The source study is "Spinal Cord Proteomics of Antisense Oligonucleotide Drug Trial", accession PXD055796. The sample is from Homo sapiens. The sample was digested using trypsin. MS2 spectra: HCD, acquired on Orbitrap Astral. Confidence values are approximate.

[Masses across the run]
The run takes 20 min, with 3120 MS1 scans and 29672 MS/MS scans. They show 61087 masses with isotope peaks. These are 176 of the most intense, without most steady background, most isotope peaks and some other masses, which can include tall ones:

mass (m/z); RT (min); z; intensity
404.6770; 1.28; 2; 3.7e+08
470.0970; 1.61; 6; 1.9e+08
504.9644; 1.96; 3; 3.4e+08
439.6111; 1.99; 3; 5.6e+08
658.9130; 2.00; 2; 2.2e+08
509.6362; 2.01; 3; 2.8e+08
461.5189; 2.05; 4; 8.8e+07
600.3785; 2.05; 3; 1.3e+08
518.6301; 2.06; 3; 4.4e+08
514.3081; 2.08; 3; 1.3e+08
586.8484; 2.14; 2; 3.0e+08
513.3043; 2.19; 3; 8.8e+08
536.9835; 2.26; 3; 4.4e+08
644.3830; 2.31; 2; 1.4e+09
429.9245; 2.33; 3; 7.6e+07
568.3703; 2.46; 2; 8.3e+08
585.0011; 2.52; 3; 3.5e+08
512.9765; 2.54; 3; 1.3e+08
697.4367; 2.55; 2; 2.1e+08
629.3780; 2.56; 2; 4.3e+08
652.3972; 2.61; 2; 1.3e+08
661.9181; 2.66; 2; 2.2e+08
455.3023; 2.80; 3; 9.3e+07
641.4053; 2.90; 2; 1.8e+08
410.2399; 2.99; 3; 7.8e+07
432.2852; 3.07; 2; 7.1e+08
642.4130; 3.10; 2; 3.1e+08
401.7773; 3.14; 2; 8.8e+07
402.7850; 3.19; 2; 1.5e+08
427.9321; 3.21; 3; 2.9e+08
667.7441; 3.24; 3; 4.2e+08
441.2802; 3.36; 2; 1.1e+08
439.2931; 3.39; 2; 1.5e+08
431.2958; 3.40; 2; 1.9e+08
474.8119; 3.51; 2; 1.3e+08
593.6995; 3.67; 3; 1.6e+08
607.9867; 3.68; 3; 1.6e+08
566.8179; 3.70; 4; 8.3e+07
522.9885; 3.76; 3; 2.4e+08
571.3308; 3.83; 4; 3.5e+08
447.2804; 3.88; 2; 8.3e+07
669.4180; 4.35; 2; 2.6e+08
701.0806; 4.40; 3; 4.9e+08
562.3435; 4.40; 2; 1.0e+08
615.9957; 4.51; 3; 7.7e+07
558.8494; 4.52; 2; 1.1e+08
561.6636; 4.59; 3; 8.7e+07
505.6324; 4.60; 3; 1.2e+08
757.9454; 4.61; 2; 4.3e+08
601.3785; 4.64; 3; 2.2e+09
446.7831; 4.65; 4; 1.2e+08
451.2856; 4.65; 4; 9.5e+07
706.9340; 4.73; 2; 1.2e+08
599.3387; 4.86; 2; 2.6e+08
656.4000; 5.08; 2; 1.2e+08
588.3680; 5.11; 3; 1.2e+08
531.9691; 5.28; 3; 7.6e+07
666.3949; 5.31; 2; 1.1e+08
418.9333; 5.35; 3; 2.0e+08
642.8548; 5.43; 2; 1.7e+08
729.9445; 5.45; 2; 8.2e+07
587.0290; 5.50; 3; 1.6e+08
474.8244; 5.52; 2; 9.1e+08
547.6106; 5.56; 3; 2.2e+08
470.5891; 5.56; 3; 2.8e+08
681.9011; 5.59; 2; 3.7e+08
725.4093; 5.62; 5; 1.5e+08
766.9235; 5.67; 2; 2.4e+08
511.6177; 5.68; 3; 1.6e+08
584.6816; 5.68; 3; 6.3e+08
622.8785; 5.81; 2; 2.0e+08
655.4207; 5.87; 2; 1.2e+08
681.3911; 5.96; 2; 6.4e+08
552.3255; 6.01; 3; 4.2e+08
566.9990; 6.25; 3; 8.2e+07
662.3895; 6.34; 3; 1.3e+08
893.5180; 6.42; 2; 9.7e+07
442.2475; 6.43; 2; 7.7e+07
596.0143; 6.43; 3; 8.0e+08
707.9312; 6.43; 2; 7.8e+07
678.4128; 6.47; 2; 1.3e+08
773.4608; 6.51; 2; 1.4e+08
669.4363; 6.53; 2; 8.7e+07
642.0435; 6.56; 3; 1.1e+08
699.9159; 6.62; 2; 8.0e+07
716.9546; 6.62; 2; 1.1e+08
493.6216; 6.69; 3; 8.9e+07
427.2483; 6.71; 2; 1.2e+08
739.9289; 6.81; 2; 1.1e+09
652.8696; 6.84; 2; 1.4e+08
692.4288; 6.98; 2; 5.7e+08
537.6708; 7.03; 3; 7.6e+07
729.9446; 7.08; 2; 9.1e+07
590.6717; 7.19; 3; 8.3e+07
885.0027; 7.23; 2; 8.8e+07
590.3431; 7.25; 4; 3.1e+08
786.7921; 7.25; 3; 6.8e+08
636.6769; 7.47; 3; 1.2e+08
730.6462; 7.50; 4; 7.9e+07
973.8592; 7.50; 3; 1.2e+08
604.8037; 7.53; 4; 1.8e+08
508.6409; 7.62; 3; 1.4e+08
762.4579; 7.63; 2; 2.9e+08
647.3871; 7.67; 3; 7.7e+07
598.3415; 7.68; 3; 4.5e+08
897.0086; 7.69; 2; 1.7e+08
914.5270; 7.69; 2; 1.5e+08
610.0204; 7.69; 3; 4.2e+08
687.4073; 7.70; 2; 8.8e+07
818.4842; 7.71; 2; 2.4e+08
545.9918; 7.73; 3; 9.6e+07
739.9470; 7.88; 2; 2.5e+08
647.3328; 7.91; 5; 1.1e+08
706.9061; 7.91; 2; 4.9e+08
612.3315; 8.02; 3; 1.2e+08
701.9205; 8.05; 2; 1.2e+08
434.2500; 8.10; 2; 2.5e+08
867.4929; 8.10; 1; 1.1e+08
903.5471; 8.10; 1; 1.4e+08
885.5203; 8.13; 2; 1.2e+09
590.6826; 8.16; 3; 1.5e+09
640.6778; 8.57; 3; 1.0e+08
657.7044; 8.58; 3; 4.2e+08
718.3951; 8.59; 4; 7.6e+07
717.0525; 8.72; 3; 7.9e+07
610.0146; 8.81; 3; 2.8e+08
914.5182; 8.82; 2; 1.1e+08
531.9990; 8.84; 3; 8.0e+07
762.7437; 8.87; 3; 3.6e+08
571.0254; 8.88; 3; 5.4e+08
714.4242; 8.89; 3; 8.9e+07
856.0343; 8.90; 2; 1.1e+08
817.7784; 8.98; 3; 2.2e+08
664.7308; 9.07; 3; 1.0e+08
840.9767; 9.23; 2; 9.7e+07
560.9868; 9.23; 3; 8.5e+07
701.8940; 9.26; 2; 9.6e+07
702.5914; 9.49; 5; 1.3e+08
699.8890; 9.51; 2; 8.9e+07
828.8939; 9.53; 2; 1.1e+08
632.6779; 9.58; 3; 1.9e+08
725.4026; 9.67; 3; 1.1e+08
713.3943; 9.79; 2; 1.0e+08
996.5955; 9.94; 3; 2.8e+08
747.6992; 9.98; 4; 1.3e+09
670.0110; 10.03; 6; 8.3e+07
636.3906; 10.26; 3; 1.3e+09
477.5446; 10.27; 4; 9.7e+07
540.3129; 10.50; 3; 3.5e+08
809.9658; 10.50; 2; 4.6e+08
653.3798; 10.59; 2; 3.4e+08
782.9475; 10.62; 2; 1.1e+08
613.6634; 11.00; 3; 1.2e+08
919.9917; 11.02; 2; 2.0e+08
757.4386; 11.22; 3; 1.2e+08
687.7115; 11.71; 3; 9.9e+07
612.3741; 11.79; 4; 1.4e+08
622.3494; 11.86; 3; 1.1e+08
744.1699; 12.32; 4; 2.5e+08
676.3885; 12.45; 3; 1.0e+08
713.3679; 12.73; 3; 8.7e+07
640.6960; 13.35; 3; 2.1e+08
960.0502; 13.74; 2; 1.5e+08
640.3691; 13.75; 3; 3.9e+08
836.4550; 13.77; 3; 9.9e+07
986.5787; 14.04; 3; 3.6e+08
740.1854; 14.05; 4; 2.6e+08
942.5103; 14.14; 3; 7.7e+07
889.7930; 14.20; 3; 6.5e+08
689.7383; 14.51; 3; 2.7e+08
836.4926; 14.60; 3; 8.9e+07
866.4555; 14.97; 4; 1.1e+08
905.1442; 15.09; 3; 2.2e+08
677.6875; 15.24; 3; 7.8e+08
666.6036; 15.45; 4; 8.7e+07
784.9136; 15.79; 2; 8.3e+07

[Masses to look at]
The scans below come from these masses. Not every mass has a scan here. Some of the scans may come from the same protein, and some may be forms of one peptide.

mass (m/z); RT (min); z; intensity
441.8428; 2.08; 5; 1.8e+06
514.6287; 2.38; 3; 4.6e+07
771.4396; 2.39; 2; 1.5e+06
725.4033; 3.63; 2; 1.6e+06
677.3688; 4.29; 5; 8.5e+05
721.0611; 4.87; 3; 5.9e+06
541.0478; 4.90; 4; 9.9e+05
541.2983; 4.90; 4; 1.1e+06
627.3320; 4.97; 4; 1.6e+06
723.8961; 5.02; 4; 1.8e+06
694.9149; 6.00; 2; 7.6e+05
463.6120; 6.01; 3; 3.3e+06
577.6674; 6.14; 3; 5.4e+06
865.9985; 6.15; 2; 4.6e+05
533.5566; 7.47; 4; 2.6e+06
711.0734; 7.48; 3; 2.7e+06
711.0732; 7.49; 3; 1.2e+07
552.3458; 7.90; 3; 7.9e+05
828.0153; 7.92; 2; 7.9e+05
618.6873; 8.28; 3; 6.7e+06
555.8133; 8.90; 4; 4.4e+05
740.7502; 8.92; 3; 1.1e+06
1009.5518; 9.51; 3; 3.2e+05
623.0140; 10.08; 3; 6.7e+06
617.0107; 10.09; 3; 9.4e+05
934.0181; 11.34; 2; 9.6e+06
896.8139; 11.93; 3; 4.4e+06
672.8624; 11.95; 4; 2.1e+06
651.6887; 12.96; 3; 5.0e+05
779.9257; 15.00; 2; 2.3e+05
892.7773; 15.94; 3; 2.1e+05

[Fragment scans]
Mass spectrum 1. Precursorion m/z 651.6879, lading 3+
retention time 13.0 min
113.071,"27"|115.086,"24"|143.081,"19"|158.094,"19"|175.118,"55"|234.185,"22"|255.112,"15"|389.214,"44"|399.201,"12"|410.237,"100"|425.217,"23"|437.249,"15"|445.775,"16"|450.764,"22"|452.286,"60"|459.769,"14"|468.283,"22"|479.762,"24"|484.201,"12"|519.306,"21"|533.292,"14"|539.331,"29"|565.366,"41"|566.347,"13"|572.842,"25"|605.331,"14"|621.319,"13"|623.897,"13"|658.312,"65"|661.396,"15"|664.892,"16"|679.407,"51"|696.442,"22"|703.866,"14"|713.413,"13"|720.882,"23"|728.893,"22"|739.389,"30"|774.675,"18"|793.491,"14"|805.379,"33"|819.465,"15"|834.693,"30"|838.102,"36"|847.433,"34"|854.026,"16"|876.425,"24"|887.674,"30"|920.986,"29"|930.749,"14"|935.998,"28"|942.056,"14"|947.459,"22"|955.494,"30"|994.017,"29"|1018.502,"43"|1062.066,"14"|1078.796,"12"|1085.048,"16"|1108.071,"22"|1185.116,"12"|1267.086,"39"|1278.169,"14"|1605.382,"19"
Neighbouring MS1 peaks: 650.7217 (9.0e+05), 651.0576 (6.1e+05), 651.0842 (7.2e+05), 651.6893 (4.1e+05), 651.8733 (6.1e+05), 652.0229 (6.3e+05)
Proposed peptide: (+304.21)-FLN(+0.98)RVAAAFPGDVDR
Est. probability: 90%
Fragment annotation:
  175.118 y1
  389.214 y3
  658.312 y6
  805.379 y7
  876.425 y8
  947.459 y9
  1018.502 y10
  452.286 b1
  565.366 b2
  468.283 b5^2
  539.331 b7^2
  158.094 y1-NH3
  819.465 b4-NH3
  410.237 b4-NH3^2
  459.769 b5-NH3^2
  484.201 int PGDVD

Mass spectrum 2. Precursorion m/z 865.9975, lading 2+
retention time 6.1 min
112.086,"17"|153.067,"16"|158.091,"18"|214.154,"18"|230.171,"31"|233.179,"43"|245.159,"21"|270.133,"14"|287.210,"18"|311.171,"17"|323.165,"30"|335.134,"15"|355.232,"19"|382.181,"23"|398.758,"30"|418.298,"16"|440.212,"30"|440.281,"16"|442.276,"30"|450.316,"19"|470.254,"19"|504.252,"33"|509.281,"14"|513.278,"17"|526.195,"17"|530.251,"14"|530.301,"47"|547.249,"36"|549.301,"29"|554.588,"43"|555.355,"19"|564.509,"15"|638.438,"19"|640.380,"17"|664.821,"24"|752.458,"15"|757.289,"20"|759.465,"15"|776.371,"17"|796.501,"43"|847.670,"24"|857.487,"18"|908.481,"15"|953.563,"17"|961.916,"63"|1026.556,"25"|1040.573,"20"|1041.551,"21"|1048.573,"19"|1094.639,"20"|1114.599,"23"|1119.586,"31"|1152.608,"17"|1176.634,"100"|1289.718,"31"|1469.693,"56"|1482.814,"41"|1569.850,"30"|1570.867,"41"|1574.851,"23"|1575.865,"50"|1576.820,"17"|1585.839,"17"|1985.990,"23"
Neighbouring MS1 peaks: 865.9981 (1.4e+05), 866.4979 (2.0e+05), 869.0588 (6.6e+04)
Proposed peptide: (+304.21)-HLQIIYEINQR
Est. probability: 99%
Fragment annotation:
  530.301 y4
  1048.573 y8
  1176.634 y9
  1289.718 y10
  442.276 b1
  555.355 b2
  796.501 b4
  158.091 y1-NH3
  513.278 y4-NH3
  857.487 precursor-NH3^2
  355.232 int LQI
  112.086 imm R-NH3

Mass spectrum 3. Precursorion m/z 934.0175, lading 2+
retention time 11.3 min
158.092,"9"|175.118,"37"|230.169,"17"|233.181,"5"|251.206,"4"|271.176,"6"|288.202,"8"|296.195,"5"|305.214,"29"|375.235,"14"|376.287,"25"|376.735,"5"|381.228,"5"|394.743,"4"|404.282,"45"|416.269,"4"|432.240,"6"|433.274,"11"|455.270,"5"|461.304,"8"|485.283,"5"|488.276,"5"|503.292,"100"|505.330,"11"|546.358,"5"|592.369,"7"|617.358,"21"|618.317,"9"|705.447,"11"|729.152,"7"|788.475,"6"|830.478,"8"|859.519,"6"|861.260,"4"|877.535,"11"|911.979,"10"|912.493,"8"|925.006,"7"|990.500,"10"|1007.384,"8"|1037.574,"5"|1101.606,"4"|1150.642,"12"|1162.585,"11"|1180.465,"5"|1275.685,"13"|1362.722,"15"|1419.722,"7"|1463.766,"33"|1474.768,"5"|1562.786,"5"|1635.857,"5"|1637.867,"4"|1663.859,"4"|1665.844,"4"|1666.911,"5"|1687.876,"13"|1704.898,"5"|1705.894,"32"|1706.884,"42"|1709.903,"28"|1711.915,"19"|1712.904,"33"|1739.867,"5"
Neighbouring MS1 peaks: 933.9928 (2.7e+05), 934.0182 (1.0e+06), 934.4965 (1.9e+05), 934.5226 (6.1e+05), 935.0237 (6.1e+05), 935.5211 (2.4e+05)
Proposed peptide: (+304.21)-VTSLTAC(+57.02)LVDQSLR
Est. probability: 99%
Fragment annotation:
  175.118 y1
  288.202 y2
  375.235 y3
  503.292 y4
  618.317 y5
  830.478 y7
  990.500 y8
  1162.585 y10
  1275.685 y11
  1362.722 y12
  1463.766 y13
  404.282 b1
  505.330 b2
  592.369 b3
  705.447 b4
  877.535 b6
  1037.574 b7
  1150.642 b8
  158.092 y1-NH3
  271.176 y2-NH3
  485.283 y4-H2O
  788.475 b5-H2O
  859.519 b6-H2O
  1474.768 b11-H2O
  1562.786 b12-NH3
  376.287 a1
  925.006 precursor-H2O^2
  305.214 whole tag

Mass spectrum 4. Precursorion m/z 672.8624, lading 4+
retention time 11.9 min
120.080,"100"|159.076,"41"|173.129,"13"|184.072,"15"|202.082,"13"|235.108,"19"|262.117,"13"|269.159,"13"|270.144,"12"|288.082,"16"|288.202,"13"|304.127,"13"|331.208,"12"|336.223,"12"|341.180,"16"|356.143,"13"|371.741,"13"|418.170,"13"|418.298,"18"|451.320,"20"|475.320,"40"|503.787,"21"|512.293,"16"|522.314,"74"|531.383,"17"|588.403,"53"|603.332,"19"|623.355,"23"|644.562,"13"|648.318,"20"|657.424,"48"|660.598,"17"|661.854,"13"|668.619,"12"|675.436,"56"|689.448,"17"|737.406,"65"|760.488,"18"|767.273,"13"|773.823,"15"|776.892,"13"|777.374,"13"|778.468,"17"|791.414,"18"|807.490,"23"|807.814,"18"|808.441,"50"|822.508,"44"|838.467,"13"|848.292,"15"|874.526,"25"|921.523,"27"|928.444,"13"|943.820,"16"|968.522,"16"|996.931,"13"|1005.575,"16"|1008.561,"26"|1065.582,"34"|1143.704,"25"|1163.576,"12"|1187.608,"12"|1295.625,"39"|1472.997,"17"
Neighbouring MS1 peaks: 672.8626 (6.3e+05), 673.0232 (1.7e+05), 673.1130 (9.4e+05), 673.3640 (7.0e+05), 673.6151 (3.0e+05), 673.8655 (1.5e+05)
Proposed peptide: (+304.21)-LGLSFNSISAVDN(+0.98)GSLANTPHLR
Est. probability: 98%
Fragment annotation:
  288.202 y2
  522.314 y4
  623.355 y5
  737.406 y6
  808.441 y7
  921.523 y8
  1008.561 y9
  1065.582 y10
  1295.625 y12
  648.318 y12^2
  776.892 y15^2
  418.298 b1
  475.320 b2
  588.403 b3
  675.436 b4
  822.508 b5
  791.414 y7-NH3
  1163.576 y11-NH3
  657.424 b4-H2O
  1005.575 b7-H2O
  159.076 int SA
  184.072 int NS-H2O
  202.082 int NS
  235.108 int SF
  262.117 int FN
  288.082 int DN(+0.98)G
  120.080 imm F

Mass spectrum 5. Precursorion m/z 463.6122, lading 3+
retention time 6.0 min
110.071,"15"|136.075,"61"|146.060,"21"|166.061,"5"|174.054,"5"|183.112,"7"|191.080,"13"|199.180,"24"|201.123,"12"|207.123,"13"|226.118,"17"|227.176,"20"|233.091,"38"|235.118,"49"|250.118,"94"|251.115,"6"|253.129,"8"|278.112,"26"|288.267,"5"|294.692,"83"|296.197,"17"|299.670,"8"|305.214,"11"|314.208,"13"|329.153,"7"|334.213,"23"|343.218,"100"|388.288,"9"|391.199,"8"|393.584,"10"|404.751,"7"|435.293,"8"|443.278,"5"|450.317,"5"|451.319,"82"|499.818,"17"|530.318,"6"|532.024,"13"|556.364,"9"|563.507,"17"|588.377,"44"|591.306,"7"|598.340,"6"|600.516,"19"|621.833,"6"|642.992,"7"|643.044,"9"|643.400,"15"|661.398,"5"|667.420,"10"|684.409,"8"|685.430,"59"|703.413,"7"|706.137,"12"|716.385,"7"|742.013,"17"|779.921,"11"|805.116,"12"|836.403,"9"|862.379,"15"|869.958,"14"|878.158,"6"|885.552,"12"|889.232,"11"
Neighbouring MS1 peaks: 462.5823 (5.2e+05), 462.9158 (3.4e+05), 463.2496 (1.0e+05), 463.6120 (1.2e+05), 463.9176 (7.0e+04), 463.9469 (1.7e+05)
Proposed peptide: NYLLSLPHK(+304.21)
Est. probability: 99%
Fragment annotation:
  451.319 y1
  588.377 y2
  294.692 y2^2
  685.430 y3
  343.218 y3^2
  885.552 y5
  443.278 y5^2
  499.818 y6^2
  556.364 y7^2
  278.112 b2
  391.199 b3
  591.306 b5
  667.420 y3-H2O
  250.118 a2
  183.112 int LS-H2O
  199.180 int LL-CO
  201.123 int LS
  207.123 int PH-CO
  227.176 int LL
  235.118 int PH
  296.197 int LLS-H2O
  314.208 int LLS
  110.071 imm H
  136.075 imm Y
  305.214 whole tag

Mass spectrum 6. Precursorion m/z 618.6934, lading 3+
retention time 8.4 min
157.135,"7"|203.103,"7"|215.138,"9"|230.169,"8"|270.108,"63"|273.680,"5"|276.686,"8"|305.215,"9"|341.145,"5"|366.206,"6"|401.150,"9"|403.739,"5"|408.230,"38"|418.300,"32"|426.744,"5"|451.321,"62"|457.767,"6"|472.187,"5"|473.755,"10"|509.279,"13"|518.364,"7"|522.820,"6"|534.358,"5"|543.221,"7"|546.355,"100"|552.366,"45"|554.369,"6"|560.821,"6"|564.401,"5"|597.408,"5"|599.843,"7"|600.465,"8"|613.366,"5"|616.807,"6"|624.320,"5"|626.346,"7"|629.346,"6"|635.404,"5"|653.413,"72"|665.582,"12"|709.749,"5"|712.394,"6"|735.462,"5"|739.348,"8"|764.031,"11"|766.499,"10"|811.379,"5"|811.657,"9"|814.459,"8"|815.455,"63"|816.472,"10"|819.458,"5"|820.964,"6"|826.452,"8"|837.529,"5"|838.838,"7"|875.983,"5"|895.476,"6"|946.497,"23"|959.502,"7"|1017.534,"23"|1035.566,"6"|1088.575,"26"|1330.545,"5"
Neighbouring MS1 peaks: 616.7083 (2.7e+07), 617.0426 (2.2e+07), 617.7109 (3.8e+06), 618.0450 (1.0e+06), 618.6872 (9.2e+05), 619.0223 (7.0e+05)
Proposed peptide: (+304.21)-LQPGDMAAITTK(+304.21)
Est. probability: 99%
Fragment annotation:
  451.321 y1
  552.366 y2
  276.686 y2^2
  653.413 y3
  766.499 y4
  837.529 y5
  418.300 b1
  546.355 b2
  815.455 b5
  946.497 b6
  1017.534 b7
  1088.575 b8
  534.358 y2-H2O
  635.404 y3-H2O
  518.364 a2
  203.103 int TT
  215.138 int IT
  270.108 int PGD
  401.150 int PGDM
  472.187 int PGDMA
  543.221 int PGDMAA
  305.215 whole tag

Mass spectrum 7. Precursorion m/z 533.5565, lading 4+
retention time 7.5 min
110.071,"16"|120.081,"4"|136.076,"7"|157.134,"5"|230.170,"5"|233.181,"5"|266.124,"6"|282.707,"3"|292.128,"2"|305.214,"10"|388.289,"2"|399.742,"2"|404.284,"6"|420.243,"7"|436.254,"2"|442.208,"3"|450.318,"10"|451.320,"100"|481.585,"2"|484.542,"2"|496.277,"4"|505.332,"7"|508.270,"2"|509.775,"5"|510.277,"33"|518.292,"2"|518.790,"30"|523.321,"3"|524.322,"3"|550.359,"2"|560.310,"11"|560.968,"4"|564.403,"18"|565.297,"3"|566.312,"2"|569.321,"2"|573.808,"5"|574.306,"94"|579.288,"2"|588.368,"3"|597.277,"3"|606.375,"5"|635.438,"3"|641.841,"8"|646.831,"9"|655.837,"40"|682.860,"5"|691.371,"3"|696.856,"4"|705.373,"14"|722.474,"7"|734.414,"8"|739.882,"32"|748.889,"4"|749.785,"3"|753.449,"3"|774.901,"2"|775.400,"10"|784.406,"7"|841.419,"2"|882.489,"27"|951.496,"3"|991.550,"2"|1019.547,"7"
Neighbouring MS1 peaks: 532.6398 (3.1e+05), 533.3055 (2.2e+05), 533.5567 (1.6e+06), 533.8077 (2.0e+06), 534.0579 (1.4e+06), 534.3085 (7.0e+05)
Proposed peptide: (+304.21)-VTTFEHQYVSAIK(+304.21)
Est. probability: 99%
Fragment annotation:
  451.320 y1
  564.403 y2
  282.707 y2^2
  635.438 y3
  722.474 y4
  404.284 b1
  505.332 b2
  606.375 b3
  753.449 b4
  882.489 b5
  1019.547 b6
  510.277 b6^2
  574.306 b7^2
  655.837 b8^2
  705.373 b9^2
  748.889 b10^2
  784.406 b11^2
  588.368 b3-H2O
  565.297 b7-H2O^2
  646.831 b8-H2O^2
  696.856 b9-NH3^2
  739.882 b10-H2O^2
  775.400 b11-H2O^2
  991.550 a6
  266.124 int HQ
  292.128 int QY
  110.071 imm H
  120.081 imm F
  136.076 imm Y
  305.214 whole tag

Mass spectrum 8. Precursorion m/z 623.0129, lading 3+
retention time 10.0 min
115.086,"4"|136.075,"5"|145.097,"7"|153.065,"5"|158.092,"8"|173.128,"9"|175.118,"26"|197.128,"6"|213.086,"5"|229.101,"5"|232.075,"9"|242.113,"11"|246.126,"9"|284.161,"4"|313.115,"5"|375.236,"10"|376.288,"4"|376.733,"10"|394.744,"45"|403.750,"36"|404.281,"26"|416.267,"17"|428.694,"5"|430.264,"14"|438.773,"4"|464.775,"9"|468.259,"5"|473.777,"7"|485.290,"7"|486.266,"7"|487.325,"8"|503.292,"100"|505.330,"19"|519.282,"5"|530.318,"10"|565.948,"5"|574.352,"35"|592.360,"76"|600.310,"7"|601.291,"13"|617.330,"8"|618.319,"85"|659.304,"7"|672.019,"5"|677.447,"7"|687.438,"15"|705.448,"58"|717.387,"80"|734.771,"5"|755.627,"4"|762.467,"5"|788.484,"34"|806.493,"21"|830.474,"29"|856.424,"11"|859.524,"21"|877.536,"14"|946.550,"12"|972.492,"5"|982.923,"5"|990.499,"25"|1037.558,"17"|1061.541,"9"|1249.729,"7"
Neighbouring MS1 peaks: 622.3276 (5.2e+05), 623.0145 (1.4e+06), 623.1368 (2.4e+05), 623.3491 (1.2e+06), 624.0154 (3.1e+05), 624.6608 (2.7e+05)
The same neutral mass as scan 3, at another charge. The peaks in common include that scan's b6, b7, y1, y3, y4, y5, y7 and y8.
Proposed peptide: (+304.21)-VTSLTAC(+57.02)LVDQSLR
Est. probability: 99%
Fragment annotation:
  175.118 y1
  375.236 y3
  503.292 y4
  618.319 y5
  717.387 y6
  830.474 y7
  990.499 y8
  1061.541 y9
  404.281 b1
  505.330 b2
  592.360 b3
  705.448 b4
  806.493 b5
  877.536 b6
  1037.558 b7
  1249.729 b9
  158.092 y1-NH3
  486.266 y4-NH3
  600.310 y5-H2O
  601.291 y5-NH3
  972.492 y8-H2O
  487.325 b2-H2O
  574.352 b3-H2O
  687.438 b4-H2O
  788.484 b5-H2O
  859.524 b6-H2O
  376.288 a1
  677.447 a4
  617.330 precursor-NH3^3
  232.075 int AC(+57.02)

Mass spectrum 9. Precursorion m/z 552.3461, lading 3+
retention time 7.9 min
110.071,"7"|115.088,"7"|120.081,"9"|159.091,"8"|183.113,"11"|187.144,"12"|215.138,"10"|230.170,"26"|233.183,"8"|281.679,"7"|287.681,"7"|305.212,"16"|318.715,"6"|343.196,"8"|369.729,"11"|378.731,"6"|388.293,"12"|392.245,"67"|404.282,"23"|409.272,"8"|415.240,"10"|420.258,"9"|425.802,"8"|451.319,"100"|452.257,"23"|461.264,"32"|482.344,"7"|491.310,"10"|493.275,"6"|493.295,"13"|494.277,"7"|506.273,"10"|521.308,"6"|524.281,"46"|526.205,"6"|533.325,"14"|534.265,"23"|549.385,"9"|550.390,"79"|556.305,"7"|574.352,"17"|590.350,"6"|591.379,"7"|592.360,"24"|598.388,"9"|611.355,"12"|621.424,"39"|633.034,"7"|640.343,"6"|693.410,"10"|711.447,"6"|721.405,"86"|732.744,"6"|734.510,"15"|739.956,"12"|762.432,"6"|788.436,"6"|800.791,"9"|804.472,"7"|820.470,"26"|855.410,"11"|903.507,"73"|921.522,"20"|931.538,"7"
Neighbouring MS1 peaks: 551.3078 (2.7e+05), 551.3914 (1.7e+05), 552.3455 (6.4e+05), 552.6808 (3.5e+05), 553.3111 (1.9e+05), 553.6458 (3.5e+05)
Proposed peptide: (+304.21)-VSTEVTLAVK(+304.21)
Est. probability: 99%
Fragment annotation:
  451.319 y1
  550.390 y2
  621.424 y3
  734.510 y4
  404.282 b1
  491.310 b2
  592.360 b3
  721.405 b4
  820.470 b5
  921.522 b6
  409.272 y5-H2O^2
  574.352 b3-H2O
  903.507 b6-H2O
  693.410 a4
  187.144 int TL-CO
  215.138 int TL
  305.212 whole tag

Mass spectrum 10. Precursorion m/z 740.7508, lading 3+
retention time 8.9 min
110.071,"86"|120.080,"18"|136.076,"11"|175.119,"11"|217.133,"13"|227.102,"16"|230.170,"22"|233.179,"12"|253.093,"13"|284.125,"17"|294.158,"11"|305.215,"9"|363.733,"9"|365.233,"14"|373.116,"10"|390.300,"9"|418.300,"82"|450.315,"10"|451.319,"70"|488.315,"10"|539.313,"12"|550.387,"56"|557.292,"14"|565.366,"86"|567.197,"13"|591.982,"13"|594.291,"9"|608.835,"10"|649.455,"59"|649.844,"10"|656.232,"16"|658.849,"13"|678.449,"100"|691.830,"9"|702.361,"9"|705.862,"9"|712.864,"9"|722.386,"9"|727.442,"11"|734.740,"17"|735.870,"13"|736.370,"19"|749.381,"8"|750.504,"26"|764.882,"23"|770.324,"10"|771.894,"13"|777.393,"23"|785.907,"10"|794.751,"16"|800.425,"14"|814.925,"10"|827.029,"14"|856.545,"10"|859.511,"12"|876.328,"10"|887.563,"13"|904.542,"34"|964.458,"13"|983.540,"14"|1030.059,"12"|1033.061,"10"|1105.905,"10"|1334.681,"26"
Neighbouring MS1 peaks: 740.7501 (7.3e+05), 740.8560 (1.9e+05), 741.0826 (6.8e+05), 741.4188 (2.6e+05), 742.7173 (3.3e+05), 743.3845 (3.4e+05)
Proposed peptide: (+304.21)-LFLPEGPC(+57.02)DHTVVK(+304.21)
Est. probability: 99%
Fragment annotation:
  451.319 y1
  550.387 y2
  649.455 y3
  750.504 y4
  887.563 y5
  658.849 y9^2
  771.894 y11^2
  418.300 b1
  565.366 b2
  678.449 b3
  904.542 b5
  735.870 b10^2
  649.844 y9-H2O^2
  777.393 b11-H2O^2
  390.300 a1
  734.740 precursor-H2O^3
  227.102 int PE
  253.093 int DH
  284.125 int PEG
  373.116 int PC(+57.02)D
  656.232 int PEGPC(+57.02)D
  110.071 imm H
  120.080 imm F
  305.215 whole tag
  736.370 b10^2+i

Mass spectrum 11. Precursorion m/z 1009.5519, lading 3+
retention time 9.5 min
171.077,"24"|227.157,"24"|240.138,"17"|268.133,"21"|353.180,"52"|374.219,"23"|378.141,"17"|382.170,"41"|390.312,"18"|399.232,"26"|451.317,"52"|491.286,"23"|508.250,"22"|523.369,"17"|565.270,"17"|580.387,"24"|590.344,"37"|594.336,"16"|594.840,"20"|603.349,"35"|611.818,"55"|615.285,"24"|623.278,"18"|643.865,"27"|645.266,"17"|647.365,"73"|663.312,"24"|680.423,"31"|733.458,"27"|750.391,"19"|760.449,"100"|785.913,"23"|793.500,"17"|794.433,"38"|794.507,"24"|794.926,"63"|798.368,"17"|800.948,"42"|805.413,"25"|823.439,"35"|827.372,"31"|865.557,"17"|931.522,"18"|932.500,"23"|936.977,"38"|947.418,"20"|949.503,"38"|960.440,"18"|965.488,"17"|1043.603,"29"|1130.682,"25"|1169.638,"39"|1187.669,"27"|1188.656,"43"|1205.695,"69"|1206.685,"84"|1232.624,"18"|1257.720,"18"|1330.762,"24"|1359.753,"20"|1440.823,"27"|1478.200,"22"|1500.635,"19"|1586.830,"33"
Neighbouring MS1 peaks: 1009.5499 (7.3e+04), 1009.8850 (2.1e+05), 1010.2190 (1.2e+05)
Proposed peptide: (+304.21)-GEVGLP(+15.99)GLSGPVGPP(+15.99)GNP(+15.99)GANGLTGAK(+304.21)
Est. probability: 30%
Also possible: other, 70%
Fragment annotation:
  451.317 y1
  680.423 y4
  793.500 y5
  1205.695 y10
  603.349 y10^2
  1586.830 y14
  491.286 b2
  590.344 b3
  647.365 b4
  760.449 b5
  1043.603 b8
  1187.669 b10
  1440.823 b13
  1188.656 y10-NH3
  594.336 y10-H2O^2
  594.840 y10-NH3^2
  1169.638 b10-H2O
  382.170 int PP(+15.99)GN

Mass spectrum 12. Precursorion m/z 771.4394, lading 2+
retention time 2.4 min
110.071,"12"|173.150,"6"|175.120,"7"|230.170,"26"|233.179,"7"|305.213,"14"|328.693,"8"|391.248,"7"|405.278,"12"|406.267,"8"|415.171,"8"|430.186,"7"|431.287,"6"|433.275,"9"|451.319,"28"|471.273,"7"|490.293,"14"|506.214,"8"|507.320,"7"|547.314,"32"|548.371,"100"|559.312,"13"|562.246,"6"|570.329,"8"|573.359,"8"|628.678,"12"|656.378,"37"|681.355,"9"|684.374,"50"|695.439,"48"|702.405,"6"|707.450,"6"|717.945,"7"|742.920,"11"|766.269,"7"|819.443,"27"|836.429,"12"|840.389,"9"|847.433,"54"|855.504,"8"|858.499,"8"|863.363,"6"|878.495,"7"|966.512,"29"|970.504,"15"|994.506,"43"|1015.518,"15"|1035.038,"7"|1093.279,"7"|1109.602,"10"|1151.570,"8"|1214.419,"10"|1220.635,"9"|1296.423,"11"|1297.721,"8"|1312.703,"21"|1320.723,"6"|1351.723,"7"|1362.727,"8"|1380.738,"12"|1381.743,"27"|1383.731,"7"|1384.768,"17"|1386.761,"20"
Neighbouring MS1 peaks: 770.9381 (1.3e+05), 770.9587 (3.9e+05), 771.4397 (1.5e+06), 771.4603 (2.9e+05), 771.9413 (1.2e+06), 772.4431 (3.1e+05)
Proposed peptide: (+304.21)-QGGHYFPK(+304.21)
Est. probability: 99%
Fragment annotation:
  451.319 y1
  548.371 y2
  695.439 y3
  858.499 y4
  1109.602 y7
  433.275 b1
  490.293 b2
  547.314 b3
  684.374 b4
  847.433 b5
  994.506 b6
  405.278 a1
  656.378 a4
  819.443 a5
  966.512 a6
  415.171 int GGHY
  110.071 imm H
  305.213 whole tag

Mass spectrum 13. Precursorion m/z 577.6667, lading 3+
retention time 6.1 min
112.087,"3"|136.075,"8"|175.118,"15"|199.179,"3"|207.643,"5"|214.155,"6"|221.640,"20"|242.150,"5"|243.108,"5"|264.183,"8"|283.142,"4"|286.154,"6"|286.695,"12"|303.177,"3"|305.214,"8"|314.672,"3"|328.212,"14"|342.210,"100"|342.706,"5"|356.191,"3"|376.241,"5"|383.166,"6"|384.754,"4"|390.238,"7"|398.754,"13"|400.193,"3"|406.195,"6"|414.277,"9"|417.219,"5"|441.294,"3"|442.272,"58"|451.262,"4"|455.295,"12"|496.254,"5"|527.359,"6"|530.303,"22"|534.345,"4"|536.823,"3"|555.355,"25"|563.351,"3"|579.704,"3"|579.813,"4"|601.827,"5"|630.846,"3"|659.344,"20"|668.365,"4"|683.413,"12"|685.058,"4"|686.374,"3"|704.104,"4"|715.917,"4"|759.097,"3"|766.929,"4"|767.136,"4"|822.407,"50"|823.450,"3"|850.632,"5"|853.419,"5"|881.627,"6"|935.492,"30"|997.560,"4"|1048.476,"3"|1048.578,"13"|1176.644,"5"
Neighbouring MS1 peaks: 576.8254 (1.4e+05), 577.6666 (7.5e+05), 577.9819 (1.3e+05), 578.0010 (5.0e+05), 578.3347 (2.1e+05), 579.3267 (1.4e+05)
Same neutral mass as scan 2, in a different charge state and at about the same time. The peaks in common include scan 2's b1, b2, y4 and y8.
Proposed peptide: (+304.21)-HLQIIYEINQR
Est. probability: 99%
Fragment annotation:
  175.118 y1
  303.177 y2
  417.219 y3
  530.303 y4
  659.344 y5
  822.407 y6
  935.492 y7
  1048.578 y8
  442.272 b1
  221.640 b1^2
  555.355 b2
  683.413 b3
  342.210 b3^2
  398.754 b4^2
  455.295 b5^2
  536.823 b6^2
  400.193 y3-NH3
  579.813 y9-H2O^2
  390.238 b4-NH3^2
  414.277 a1
  527.359 a2
  214.155 int LQ-CO
  242.150 int LQ
  243.108 int NQ
  356.191 int INQ
  406.195 int IYE
  112.087 imm R-NH3
  136.075 imm Y
  305.214 whole tag

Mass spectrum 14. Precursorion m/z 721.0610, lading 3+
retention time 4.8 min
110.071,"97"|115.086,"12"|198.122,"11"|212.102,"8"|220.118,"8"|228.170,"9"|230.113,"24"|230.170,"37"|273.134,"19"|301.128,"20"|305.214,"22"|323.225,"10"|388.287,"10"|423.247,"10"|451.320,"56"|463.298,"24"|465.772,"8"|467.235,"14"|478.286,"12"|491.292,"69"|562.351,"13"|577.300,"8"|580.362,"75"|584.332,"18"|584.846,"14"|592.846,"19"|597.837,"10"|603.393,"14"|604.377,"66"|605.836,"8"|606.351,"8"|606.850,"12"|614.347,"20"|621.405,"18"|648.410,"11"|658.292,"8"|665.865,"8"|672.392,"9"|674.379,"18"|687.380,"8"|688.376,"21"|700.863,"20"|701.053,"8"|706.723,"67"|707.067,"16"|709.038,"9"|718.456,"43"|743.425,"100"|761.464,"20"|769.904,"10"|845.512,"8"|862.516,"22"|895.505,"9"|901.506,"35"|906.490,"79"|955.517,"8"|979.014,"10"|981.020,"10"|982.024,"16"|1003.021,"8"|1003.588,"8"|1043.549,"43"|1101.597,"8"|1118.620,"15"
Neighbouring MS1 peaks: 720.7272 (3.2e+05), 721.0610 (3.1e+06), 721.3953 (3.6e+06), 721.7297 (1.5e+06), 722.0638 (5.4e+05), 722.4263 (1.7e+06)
Proposed peptide: (+304.21)-WIR(+0.98)TQQHYYEK(+304.21)
Est. probability: 90%
Fragment annotation:
  451.320 y1
  580.362 y2
  743.425 y3
  906.490 y4
  1043.549 y5
  700.863 y8^2
  491.292 b1
  604.377 b2
  761.464 b3
  862.516 b4
  1118.620 b6
  562.351 y2-H2O
  577.300 y6-H2O^2
  423.247 b4-NH3^2
  1101.597 b6-NH3
  463.298 a1
  212.102 int TQ-H2O
  230.113 int TQ
  273.134 int HY-CO
  301.128 int HY
  110.071 imm H
  305.214 whole tag

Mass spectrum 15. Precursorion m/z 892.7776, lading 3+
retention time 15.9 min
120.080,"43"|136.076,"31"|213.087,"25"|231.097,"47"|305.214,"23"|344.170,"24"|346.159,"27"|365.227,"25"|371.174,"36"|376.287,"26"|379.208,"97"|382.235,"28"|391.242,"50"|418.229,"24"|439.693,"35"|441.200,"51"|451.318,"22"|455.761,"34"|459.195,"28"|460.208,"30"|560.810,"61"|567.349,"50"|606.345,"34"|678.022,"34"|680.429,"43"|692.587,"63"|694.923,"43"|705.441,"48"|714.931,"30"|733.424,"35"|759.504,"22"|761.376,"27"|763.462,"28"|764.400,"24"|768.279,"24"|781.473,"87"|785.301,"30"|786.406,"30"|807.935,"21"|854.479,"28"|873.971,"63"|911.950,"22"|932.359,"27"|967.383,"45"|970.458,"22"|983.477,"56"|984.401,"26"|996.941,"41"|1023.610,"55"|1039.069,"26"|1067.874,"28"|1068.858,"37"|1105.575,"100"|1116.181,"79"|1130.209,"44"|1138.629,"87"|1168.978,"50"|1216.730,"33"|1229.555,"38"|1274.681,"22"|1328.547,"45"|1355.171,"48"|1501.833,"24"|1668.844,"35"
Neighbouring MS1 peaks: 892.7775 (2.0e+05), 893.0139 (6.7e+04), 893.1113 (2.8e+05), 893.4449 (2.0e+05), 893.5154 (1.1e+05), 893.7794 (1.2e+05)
Proposed peptide: (+304.21)-VYITEIDPIC(+57.02)ALQAC(+57.02)MDGFR
Est. probability: 90%
Fragment annotation:
  379.208 y3
  785.301 y6
  984.401 y8
  1328.547 y11
  567.349 b2
  680.429 b3
  781.473 b4
  1023.610 b6
  1138.629 b7
  768.279 y6-NH3
  967.383 y8-NH3
  763.462 b4-H2O
  376.287 a1
  371.174 int PIC(+57.02)
  120.080 imm F
  136.076 imm Y
  305.214 whole tag

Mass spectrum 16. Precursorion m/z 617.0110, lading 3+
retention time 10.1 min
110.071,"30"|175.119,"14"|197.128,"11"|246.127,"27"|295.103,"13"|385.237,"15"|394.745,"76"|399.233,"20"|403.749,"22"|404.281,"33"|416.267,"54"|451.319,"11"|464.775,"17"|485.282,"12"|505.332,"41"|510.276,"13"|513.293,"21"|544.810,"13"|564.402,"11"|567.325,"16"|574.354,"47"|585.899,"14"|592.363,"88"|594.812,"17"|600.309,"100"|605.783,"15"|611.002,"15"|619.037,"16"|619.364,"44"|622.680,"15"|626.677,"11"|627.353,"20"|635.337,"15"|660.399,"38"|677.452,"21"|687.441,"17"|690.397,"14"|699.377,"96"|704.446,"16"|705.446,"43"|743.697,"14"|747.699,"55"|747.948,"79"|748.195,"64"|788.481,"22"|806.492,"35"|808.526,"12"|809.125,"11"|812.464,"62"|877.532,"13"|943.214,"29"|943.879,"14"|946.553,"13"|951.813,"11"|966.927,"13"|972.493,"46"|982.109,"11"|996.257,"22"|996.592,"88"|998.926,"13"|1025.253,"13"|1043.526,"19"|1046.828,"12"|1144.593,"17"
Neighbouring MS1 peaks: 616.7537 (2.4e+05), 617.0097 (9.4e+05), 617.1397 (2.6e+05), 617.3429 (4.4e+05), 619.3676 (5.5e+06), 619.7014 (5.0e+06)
Relative to scan 8, the neutral mass is about 18.01 Da lighter. Shared peaks include scan 8's b1, b2, b3, b4, b5, b6 and y1. Moved by the same mass: that scan's y4 to 485.282, y5 to 600.309, y6 to 699.377, y7 to 812.464, y8 to 972.493.
Proposed peptide: (+304.21)-VTSLTAC(+57.02)LVDQS(-18.01)LR
Est. probability: 80%
Also possible: (+304.21)-VTSLTAC(+57.02)LVD(-18.01)QSLR, 5%; other, 15%
Positional isomers that this scan does not fully resolve.
Fragment annotation for the leading candidate:
  175.119 y1
  485.282 y4
  600.309 y5
  699.377 y6
  812.464 y7
  972.493 y8
  1043.526 y9
  404.281 b1
  505.332 b2
  592.363 b3
  705.446 b4
  806.492 b5
  877.532 b6
  574.354 b3-H2O
  687.441 b4-H2O
  788.481 b5-H2O
  677.452 a4
  611.002 precursor-H2O^3

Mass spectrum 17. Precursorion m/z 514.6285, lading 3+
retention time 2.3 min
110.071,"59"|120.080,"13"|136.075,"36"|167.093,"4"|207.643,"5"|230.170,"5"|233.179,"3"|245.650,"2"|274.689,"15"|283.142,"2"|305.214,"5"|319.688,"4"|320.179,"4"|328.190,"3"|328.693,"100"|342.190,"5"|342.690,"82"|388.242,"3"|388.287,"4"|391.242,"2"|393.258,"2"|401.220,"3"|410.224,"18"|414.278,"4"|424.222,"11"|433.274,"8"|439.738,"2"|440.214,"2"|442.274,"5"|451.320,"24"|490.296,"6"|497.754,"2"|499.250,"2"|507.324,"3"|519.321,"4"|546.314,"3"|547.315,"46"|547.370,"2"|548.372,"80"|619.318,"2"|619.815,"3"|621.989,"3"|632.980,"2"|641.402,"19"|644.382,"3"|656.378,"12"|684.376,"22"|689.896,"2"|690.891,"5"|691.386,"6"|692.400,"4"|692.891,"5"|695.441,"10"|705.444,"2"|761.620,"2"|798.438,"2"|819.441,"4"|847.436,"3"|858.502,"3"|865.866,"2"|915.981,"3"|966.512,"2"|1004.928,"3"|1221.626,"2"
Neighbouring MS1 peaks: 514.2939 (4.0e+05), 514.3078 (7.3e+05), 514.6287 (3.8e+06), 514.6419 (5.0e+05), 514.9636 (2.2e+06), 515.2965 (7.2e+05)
Same neutral mass as scan 12, at another charge and at about the same time. Shared peaks include that scan's b2, b3, b4, b5, y1, y2, y3 and y4.
Proposed peptide: (+304.21)-QGGHYFPK(+304.21)
Est. probability: 99%
Fragment annotation:
  451.320 y1
  548.372 y2
  274.689 y2^2
  695.441 y3
  858.502 y4
  433.274 b1
  490.296 b2
  547.315 b3
  684.376 b4
  342.690 b4^2
  847.436 b5
  424.222 b5^2
  497.754 b6^2
  519.321 a3
  656.378 a4
  819.441 a5
  110.071 imm H
  120.080 imm F
  136.075 imm Y
  305.214 whole tag

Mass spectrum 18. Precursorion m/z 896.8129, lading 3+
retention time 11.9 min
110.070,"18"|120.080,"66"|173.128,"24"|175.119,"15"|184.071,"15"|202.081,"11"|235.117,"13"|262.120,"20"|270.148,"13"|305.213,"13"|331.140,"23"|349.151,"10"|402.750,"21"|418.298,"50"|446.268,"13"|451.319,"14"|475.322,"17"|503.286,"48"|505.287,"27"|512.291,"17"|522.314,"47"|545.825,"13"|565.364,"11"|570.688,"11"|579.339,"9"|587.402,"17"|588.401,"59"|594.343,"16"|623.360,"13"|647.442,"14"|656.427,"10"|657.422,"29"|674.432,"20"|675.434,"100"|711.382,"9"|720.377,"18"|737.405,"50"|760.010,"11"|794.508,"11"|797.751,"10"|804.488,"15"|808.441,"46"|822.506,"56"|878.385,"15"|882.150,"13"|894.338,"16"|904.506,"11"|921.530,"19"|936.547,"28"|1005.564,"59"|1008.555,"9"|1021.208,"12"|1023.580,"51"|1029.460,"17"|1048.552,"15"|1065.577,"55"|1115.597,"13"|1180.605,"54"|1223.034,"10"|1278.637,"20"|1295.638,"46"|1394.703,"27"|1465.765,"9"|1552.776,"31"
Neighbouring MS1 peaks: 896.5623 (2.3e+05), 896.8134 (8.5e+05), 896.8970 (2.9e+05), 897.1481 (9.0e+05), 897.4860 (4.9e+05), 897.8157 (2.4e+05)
Same neutral mass as scan 4, in a different charge state and at about the same time. Recurring here: that scan's y4, y5, y6, y7, y8, y9, y10 and y12.
Proposed peptide: (+304.21)-LGLSFNSISAVDN(+0.98)GSLANTPHLR
Est. probability: 99%
Fragment annotation:
  175.119 y1
  522.314 y4
  623.360 y5
  737.405 y6
  808.441 y7
  921.530 y8
  1008.555 y9
  1065.577 y10
  1180.605 y11
  1295.638 y12
  1394.703 y13
  1552.776 y15
  418.298 b1
  475.322 b2
  588.401 b3
  675.434 b4
  822.506 b5
  936.547 b6
  1023.580 b7
  505.287 y4-NH3
  720.377 y6-NH3
  904.506 y8-NH3
  1048.552 y10-NH3
  657.422 b4-H2O
  804.488 b5-H2O
  1005.564 b7-H2O
  647.442 a4
  794.508 a5
  184.071 int NS-H2O
  202.081 int NS
  235.117 int PH
  262.120 int FN
  331.140 int SFN-H2O
  349.151 int SFN
  110.070 imm H
  120.080 imm F
  305.213 whole tag

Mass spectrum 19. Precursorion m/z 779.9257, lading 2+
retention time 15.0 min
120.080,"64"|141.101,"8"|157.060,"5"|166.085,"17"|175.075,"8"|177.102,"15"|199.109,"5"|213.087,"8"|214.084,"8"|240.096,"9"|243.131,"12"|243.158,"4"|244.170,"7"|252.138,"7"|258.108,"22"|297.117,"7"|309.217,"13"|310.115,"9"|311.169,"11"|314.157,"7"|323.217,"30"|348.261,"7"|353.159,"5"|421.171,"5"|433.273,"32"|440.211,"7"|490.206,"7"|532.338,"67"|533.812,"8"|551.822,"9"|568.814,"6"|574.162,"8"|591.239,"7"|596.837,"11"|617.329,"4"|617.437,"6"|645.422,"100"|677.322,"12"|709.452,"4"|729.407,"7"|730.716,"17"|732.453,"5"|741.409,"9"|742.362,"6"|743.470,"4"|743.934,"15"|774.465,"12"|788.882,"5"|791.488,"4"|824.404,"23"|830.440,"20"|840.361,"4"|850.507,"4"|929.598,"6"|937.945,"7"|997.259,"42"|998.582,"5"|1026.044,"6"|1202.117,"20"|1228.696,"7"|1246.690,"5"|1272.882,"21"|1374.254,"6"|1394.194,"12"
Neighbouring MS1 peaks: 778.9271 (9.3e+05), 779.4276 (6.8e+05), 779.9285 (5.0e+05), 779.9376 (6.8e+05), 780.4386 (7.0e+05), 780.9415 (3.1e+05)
Proposed peptide: (+304.21)-QVIEQLSSGFF
Est. probability: 99%
Fragment annotation:
  166.085 y1
  433.273 b1
  532.338 b2
  645.422 b3
  774.465 b4
  1246.690 b9
  998.582 b6-NH3
  120.080 imm F

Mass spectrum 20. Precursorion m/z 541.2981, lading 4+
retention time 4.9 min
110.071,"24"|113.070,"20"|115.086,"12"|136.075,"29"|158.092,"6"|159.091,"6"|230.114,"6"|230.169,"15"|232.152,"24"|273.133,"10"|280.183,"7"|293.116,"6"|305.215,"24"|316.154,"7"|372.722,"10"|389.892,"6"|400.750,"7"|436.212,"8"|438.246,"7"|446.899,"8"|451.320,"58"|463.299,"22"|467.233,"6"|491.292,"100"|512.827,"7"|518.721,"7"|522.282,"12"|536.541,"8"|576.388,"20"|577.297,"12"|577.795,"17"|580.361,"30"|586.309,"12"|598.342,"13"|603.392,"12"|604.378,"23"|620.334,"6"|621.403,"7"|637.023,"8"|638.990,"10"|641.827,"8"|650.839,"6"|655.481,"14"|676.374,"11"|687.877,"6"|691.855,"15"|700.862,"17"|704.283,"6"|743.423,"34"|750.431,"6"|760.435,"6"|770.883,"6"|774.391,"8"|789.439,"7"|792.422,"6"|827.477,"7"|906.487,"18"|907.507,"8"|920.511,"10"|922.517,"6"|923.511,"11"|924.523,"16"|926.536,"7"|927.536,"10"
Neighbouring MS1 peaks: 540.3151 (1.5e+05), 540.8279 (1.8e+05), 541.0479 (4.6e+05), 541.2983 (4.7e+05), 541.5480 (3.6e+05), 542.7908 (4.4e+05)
Proposed peptide: (+304.21)-WIRTQ(+0.98)QHYYEK(+304.21) as its M+1 isotope
Est. probability: 60%
Also possible: (+304.21)-WIRTQQ(+0.98)HYYEK(+304.21) as its M+1 isotope, 25%
Fragment annotation for the leading candidate:
  451.320 y1
  580.361 y2
  743.423 y3
  906.487 y4
  522.282 y5^2
  586.309 y6^2
  650.839 y7^2
  491.292 b1
  604.378 b2
  577.297 y6-H2O^2
  577.795 y6-NH3^2
  641.827 y7-H2O^2
  770.883 y9-NH3^2
  700.862 b8-H2O^2
  463.299 a1
  576.388 a2
  536.541 precursor-H2O^4
  293.116 int YE
  110.071 imm H
  136.075 imm Y
  159.091 imm W
  305.215 whole tag

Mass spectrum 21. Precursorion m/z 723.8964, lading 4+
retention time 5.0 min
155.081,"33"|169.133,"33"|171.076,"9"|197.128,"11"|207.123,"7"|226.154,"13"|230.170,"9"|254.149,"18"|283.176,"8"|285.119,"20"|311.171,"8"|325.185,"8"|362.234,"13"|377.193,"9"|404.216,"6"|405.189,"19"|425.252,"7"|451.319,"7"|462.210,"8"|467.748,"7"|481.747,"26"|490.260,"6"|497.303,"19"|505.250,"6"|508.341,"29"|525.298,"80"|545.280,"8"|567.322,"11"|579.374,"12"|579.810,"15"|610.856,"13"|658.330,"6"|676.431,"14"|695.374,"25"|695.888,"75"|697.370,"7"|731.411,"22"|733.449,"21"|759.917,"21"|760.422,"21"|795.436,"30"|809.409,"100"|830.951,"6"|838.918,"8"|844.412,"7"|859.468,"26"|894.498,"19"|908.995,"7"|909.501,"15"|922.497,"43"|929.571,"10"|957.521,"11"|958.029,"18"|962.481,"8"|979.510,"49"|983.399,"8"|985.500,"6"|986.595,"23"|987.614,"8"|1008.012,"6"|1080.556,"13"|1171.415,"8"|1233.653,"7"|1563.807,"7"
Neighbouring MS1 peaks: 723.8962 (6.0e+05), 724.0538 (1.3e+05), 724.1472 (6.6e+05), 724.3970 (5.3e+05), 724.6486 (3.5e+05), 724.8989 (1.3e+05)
Proposed peptide: (+304.21)-GYP(+15.99)GNIGPVGAAGAP(+15.99)GPHGPVGPAGK(+304.21)
Est. probability: 70%
Also possible: other, 30%
Fragment annotation:
  451.319 y1
  508.341 y2
  579.374 y3
  676.431 y4
  733.449 y5
  929.571 y7
  986.595 y8
  610.856 y10^2
  695.888 y12^2
  731.411 y13^2
  759.917 y14^2
  795.436 y15^2
  830.951 y16^2
  859.468 y17^2
  908.995 y18^2
  957.521 y19^2
  362.234 b1
  525.298 b2
  695.374 b4
  809.409 b5
  922.497 b6
  979.510 b7
  1080.556 b21^2
  962.481 b7-NH3
  497.303 a2
  894.498 a6
  155.081 int GP
  169.133 int PV-CO
  171.076 int P(+15.99)G
  197.128 int PV
  254.149 int GPV
  285.119 int P(+15.99)GN
  311.171 int GPVG
  325.185 int PVGA
  405.189 int P(+15.99)GPH
  462.210 int P(+15.99)GPHG
  545.280 int PHGPVG
  760.422 y14^2+i
  909.501 y18^2+i
  958.029 y19^2+i

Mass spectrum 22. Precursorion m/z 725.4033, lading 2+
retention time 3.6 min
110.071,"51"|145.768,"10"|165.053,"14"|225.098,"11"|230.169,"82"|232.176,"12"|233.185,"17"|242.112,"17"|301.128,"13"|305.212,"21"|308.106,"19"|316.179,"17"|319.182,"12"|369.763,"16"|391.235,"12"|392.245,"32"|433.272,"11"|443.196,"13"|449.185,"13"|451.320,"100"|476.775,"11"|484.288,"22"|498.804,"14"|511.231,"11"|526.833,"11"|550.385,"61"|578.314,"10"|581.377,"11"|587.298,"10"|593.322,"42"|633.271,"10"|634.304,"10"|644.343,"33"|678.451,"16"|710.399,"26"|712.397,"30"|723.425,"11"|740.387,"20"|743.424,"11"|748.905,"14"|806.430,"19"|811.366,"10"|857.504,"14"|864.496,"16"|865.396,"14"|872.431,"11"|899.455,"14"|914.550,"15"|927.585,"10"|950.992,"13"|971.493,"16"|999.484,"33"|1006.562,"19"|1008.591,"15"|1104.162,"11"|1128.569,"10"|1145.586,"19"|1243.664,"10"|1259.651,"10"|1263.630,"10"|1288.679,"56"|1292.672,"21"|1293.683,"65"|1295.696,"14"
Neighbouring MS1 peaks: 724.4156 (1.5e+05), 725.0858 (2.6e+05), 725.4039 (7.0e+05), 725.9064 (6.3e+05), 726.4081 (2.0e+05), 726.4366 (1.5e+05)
Proposed peptide: (+304.21)-SSNFC(+57.02)VK(+304.21)
Est. probability: 98%
Fragment annotation:
  451.320 y1
  550.385 y2
  392.245 b1
  593.322 b3
  740.387 b4
  999.484 b6
  712.397 a4
  971.493 a6
  305.212 whole tag

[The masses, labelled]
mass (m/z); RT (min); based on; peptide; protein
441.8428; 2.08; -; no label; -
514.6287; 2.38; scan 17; (+304.21)-QGGHYFPK(+304.21); GATM
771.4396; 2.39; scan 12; (+304.21)-QGGHYFPK(+304.21); GATM
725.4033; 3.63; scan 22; (+304.21)-SSNFC(+57.02)VK(+304.21); AHCYL1
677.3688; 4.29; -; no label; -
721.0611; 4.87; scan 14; (+304.21)-WIR(+0.98)TQQHYYEK(+304.21); PYGM
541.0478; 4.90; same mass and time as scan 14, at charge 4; (+304.21)-WIR(+0.98)TQQHYYEK(+304.21); PYGM
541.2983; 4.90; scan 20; (+304.21)-WIRTQ(+0.98)QHYYEK(+304.21) as its M+1 isotope (uncertain); PYGM
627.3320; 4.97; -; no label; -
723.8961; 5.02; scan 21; (+304.21)-GYP(+15.99)GNIGPVGAAGAP(+15.99)GPHGPVGPAGK(+304.21) (uncertain); COL1A2, if the peptide is right
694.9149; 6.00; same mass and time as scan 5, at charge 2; NYLLSLPHK(+304.21); MAPK1
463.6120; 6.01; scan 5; NYLLSLPHK(+304.21); MAPK1
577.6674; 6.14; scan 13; (+304.21)-HLQIIYEINQR; PYGM
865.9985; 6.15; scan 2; (+304.21)-HLQIIYEINQR; PYGM
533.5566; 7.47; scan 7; (+304.21)-VTTFEHQYVSAIK(+304.21); GNA11
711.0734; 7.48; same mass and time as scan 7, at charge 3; (+304.21)-VTTFEHQYVSAIK(+304.21); GNA11
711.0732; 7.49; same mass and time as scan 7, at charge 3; (+304.21)-VTTFEHQYVSAIK(+304.21); GNA11
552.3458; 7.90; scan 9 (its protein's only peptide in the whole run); (+304.21)-VSTEVTLAVK(+304.21); SACM1L (rests on one peptide)
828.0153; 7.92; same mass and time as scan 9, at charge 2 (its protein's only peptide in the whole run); (+304.21)-VSTEVTLAVK(+304.21); SACM1L (rests on one peptide)
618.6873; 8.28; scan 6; (+304.21)-LQPGDMAAITTK(+304.21); SKIC2
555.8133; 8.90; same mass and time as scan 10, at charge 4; (+304.21)-LFLPEGPC(+57.02)DHTVVK(+304.21); SKIC2
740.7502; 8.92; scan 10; (+304.21)-LFLPEGPC(+57.02)DHTVVK(+304.21); SKIC2
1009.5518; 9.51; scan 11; (+304.21)-GEVGLP(+15.99)GLSGPVGPP(+15.99)GNP(+15.99)GANGLTGAK(+304.21) (only a guess); COL1A2, if the peptide is right
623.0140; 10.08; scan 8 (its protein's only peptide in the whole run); (+304.21)-VTSLTAC(+57.02)LVDQSLR; THY1 (rests on one peptide)
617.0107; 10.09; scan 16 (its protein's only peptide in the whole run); (+304.21)-VTSLTAC(+57.02)LVDQS(-18.01)LR (site uncertain); THY1 (rests on one peptide)
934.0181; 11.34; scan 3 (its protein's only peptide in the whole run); (+304.21)-VTSLTAC(+57.02)LVDQSLR; THY1 (rests on one peptide)
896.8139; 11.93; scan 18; (+304.21)-LGLSFNSISAVDN(+0.98)GSLANTPHLR; DCN
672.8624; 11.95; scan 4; (+304.21)-LGLSFNSISAVDN(+0.98)GSLANTPHLR; DCN
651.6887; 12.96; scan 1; (+304.21)-FLN(+0.98)RVAAAFPGDVDR; PYGM
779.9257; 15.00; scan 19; (+304.21)-QVIEQLSSGFF; PYGM
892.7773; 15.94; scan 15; (+304.21)-VYITEIDPIC(+57.02)ALQAC(+57.02)MDGFR; AHCYL1

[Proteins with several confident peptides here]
- Scans 1, 2, 13, 14, 19 and 20: 4 peptides of Glycogen phosphorylase, muscle form (PYGM, P11217). These scans cover residues 68-78, 400-425 and 741-751 of its 842 residues.
- Scans 6 and 10: 2 peptides of Superkiller complex protein 2 (SKIC2, Q15477). These scans cover residues 906-931 of its 1246 residues.
- Scans 15 and 22: 2 peptides of S-adenosylhomocysteine hydrolase-like protein 1 (AHCYL1, O43865). These scans cover residues 102-108 and 337-356 of its 530 residues.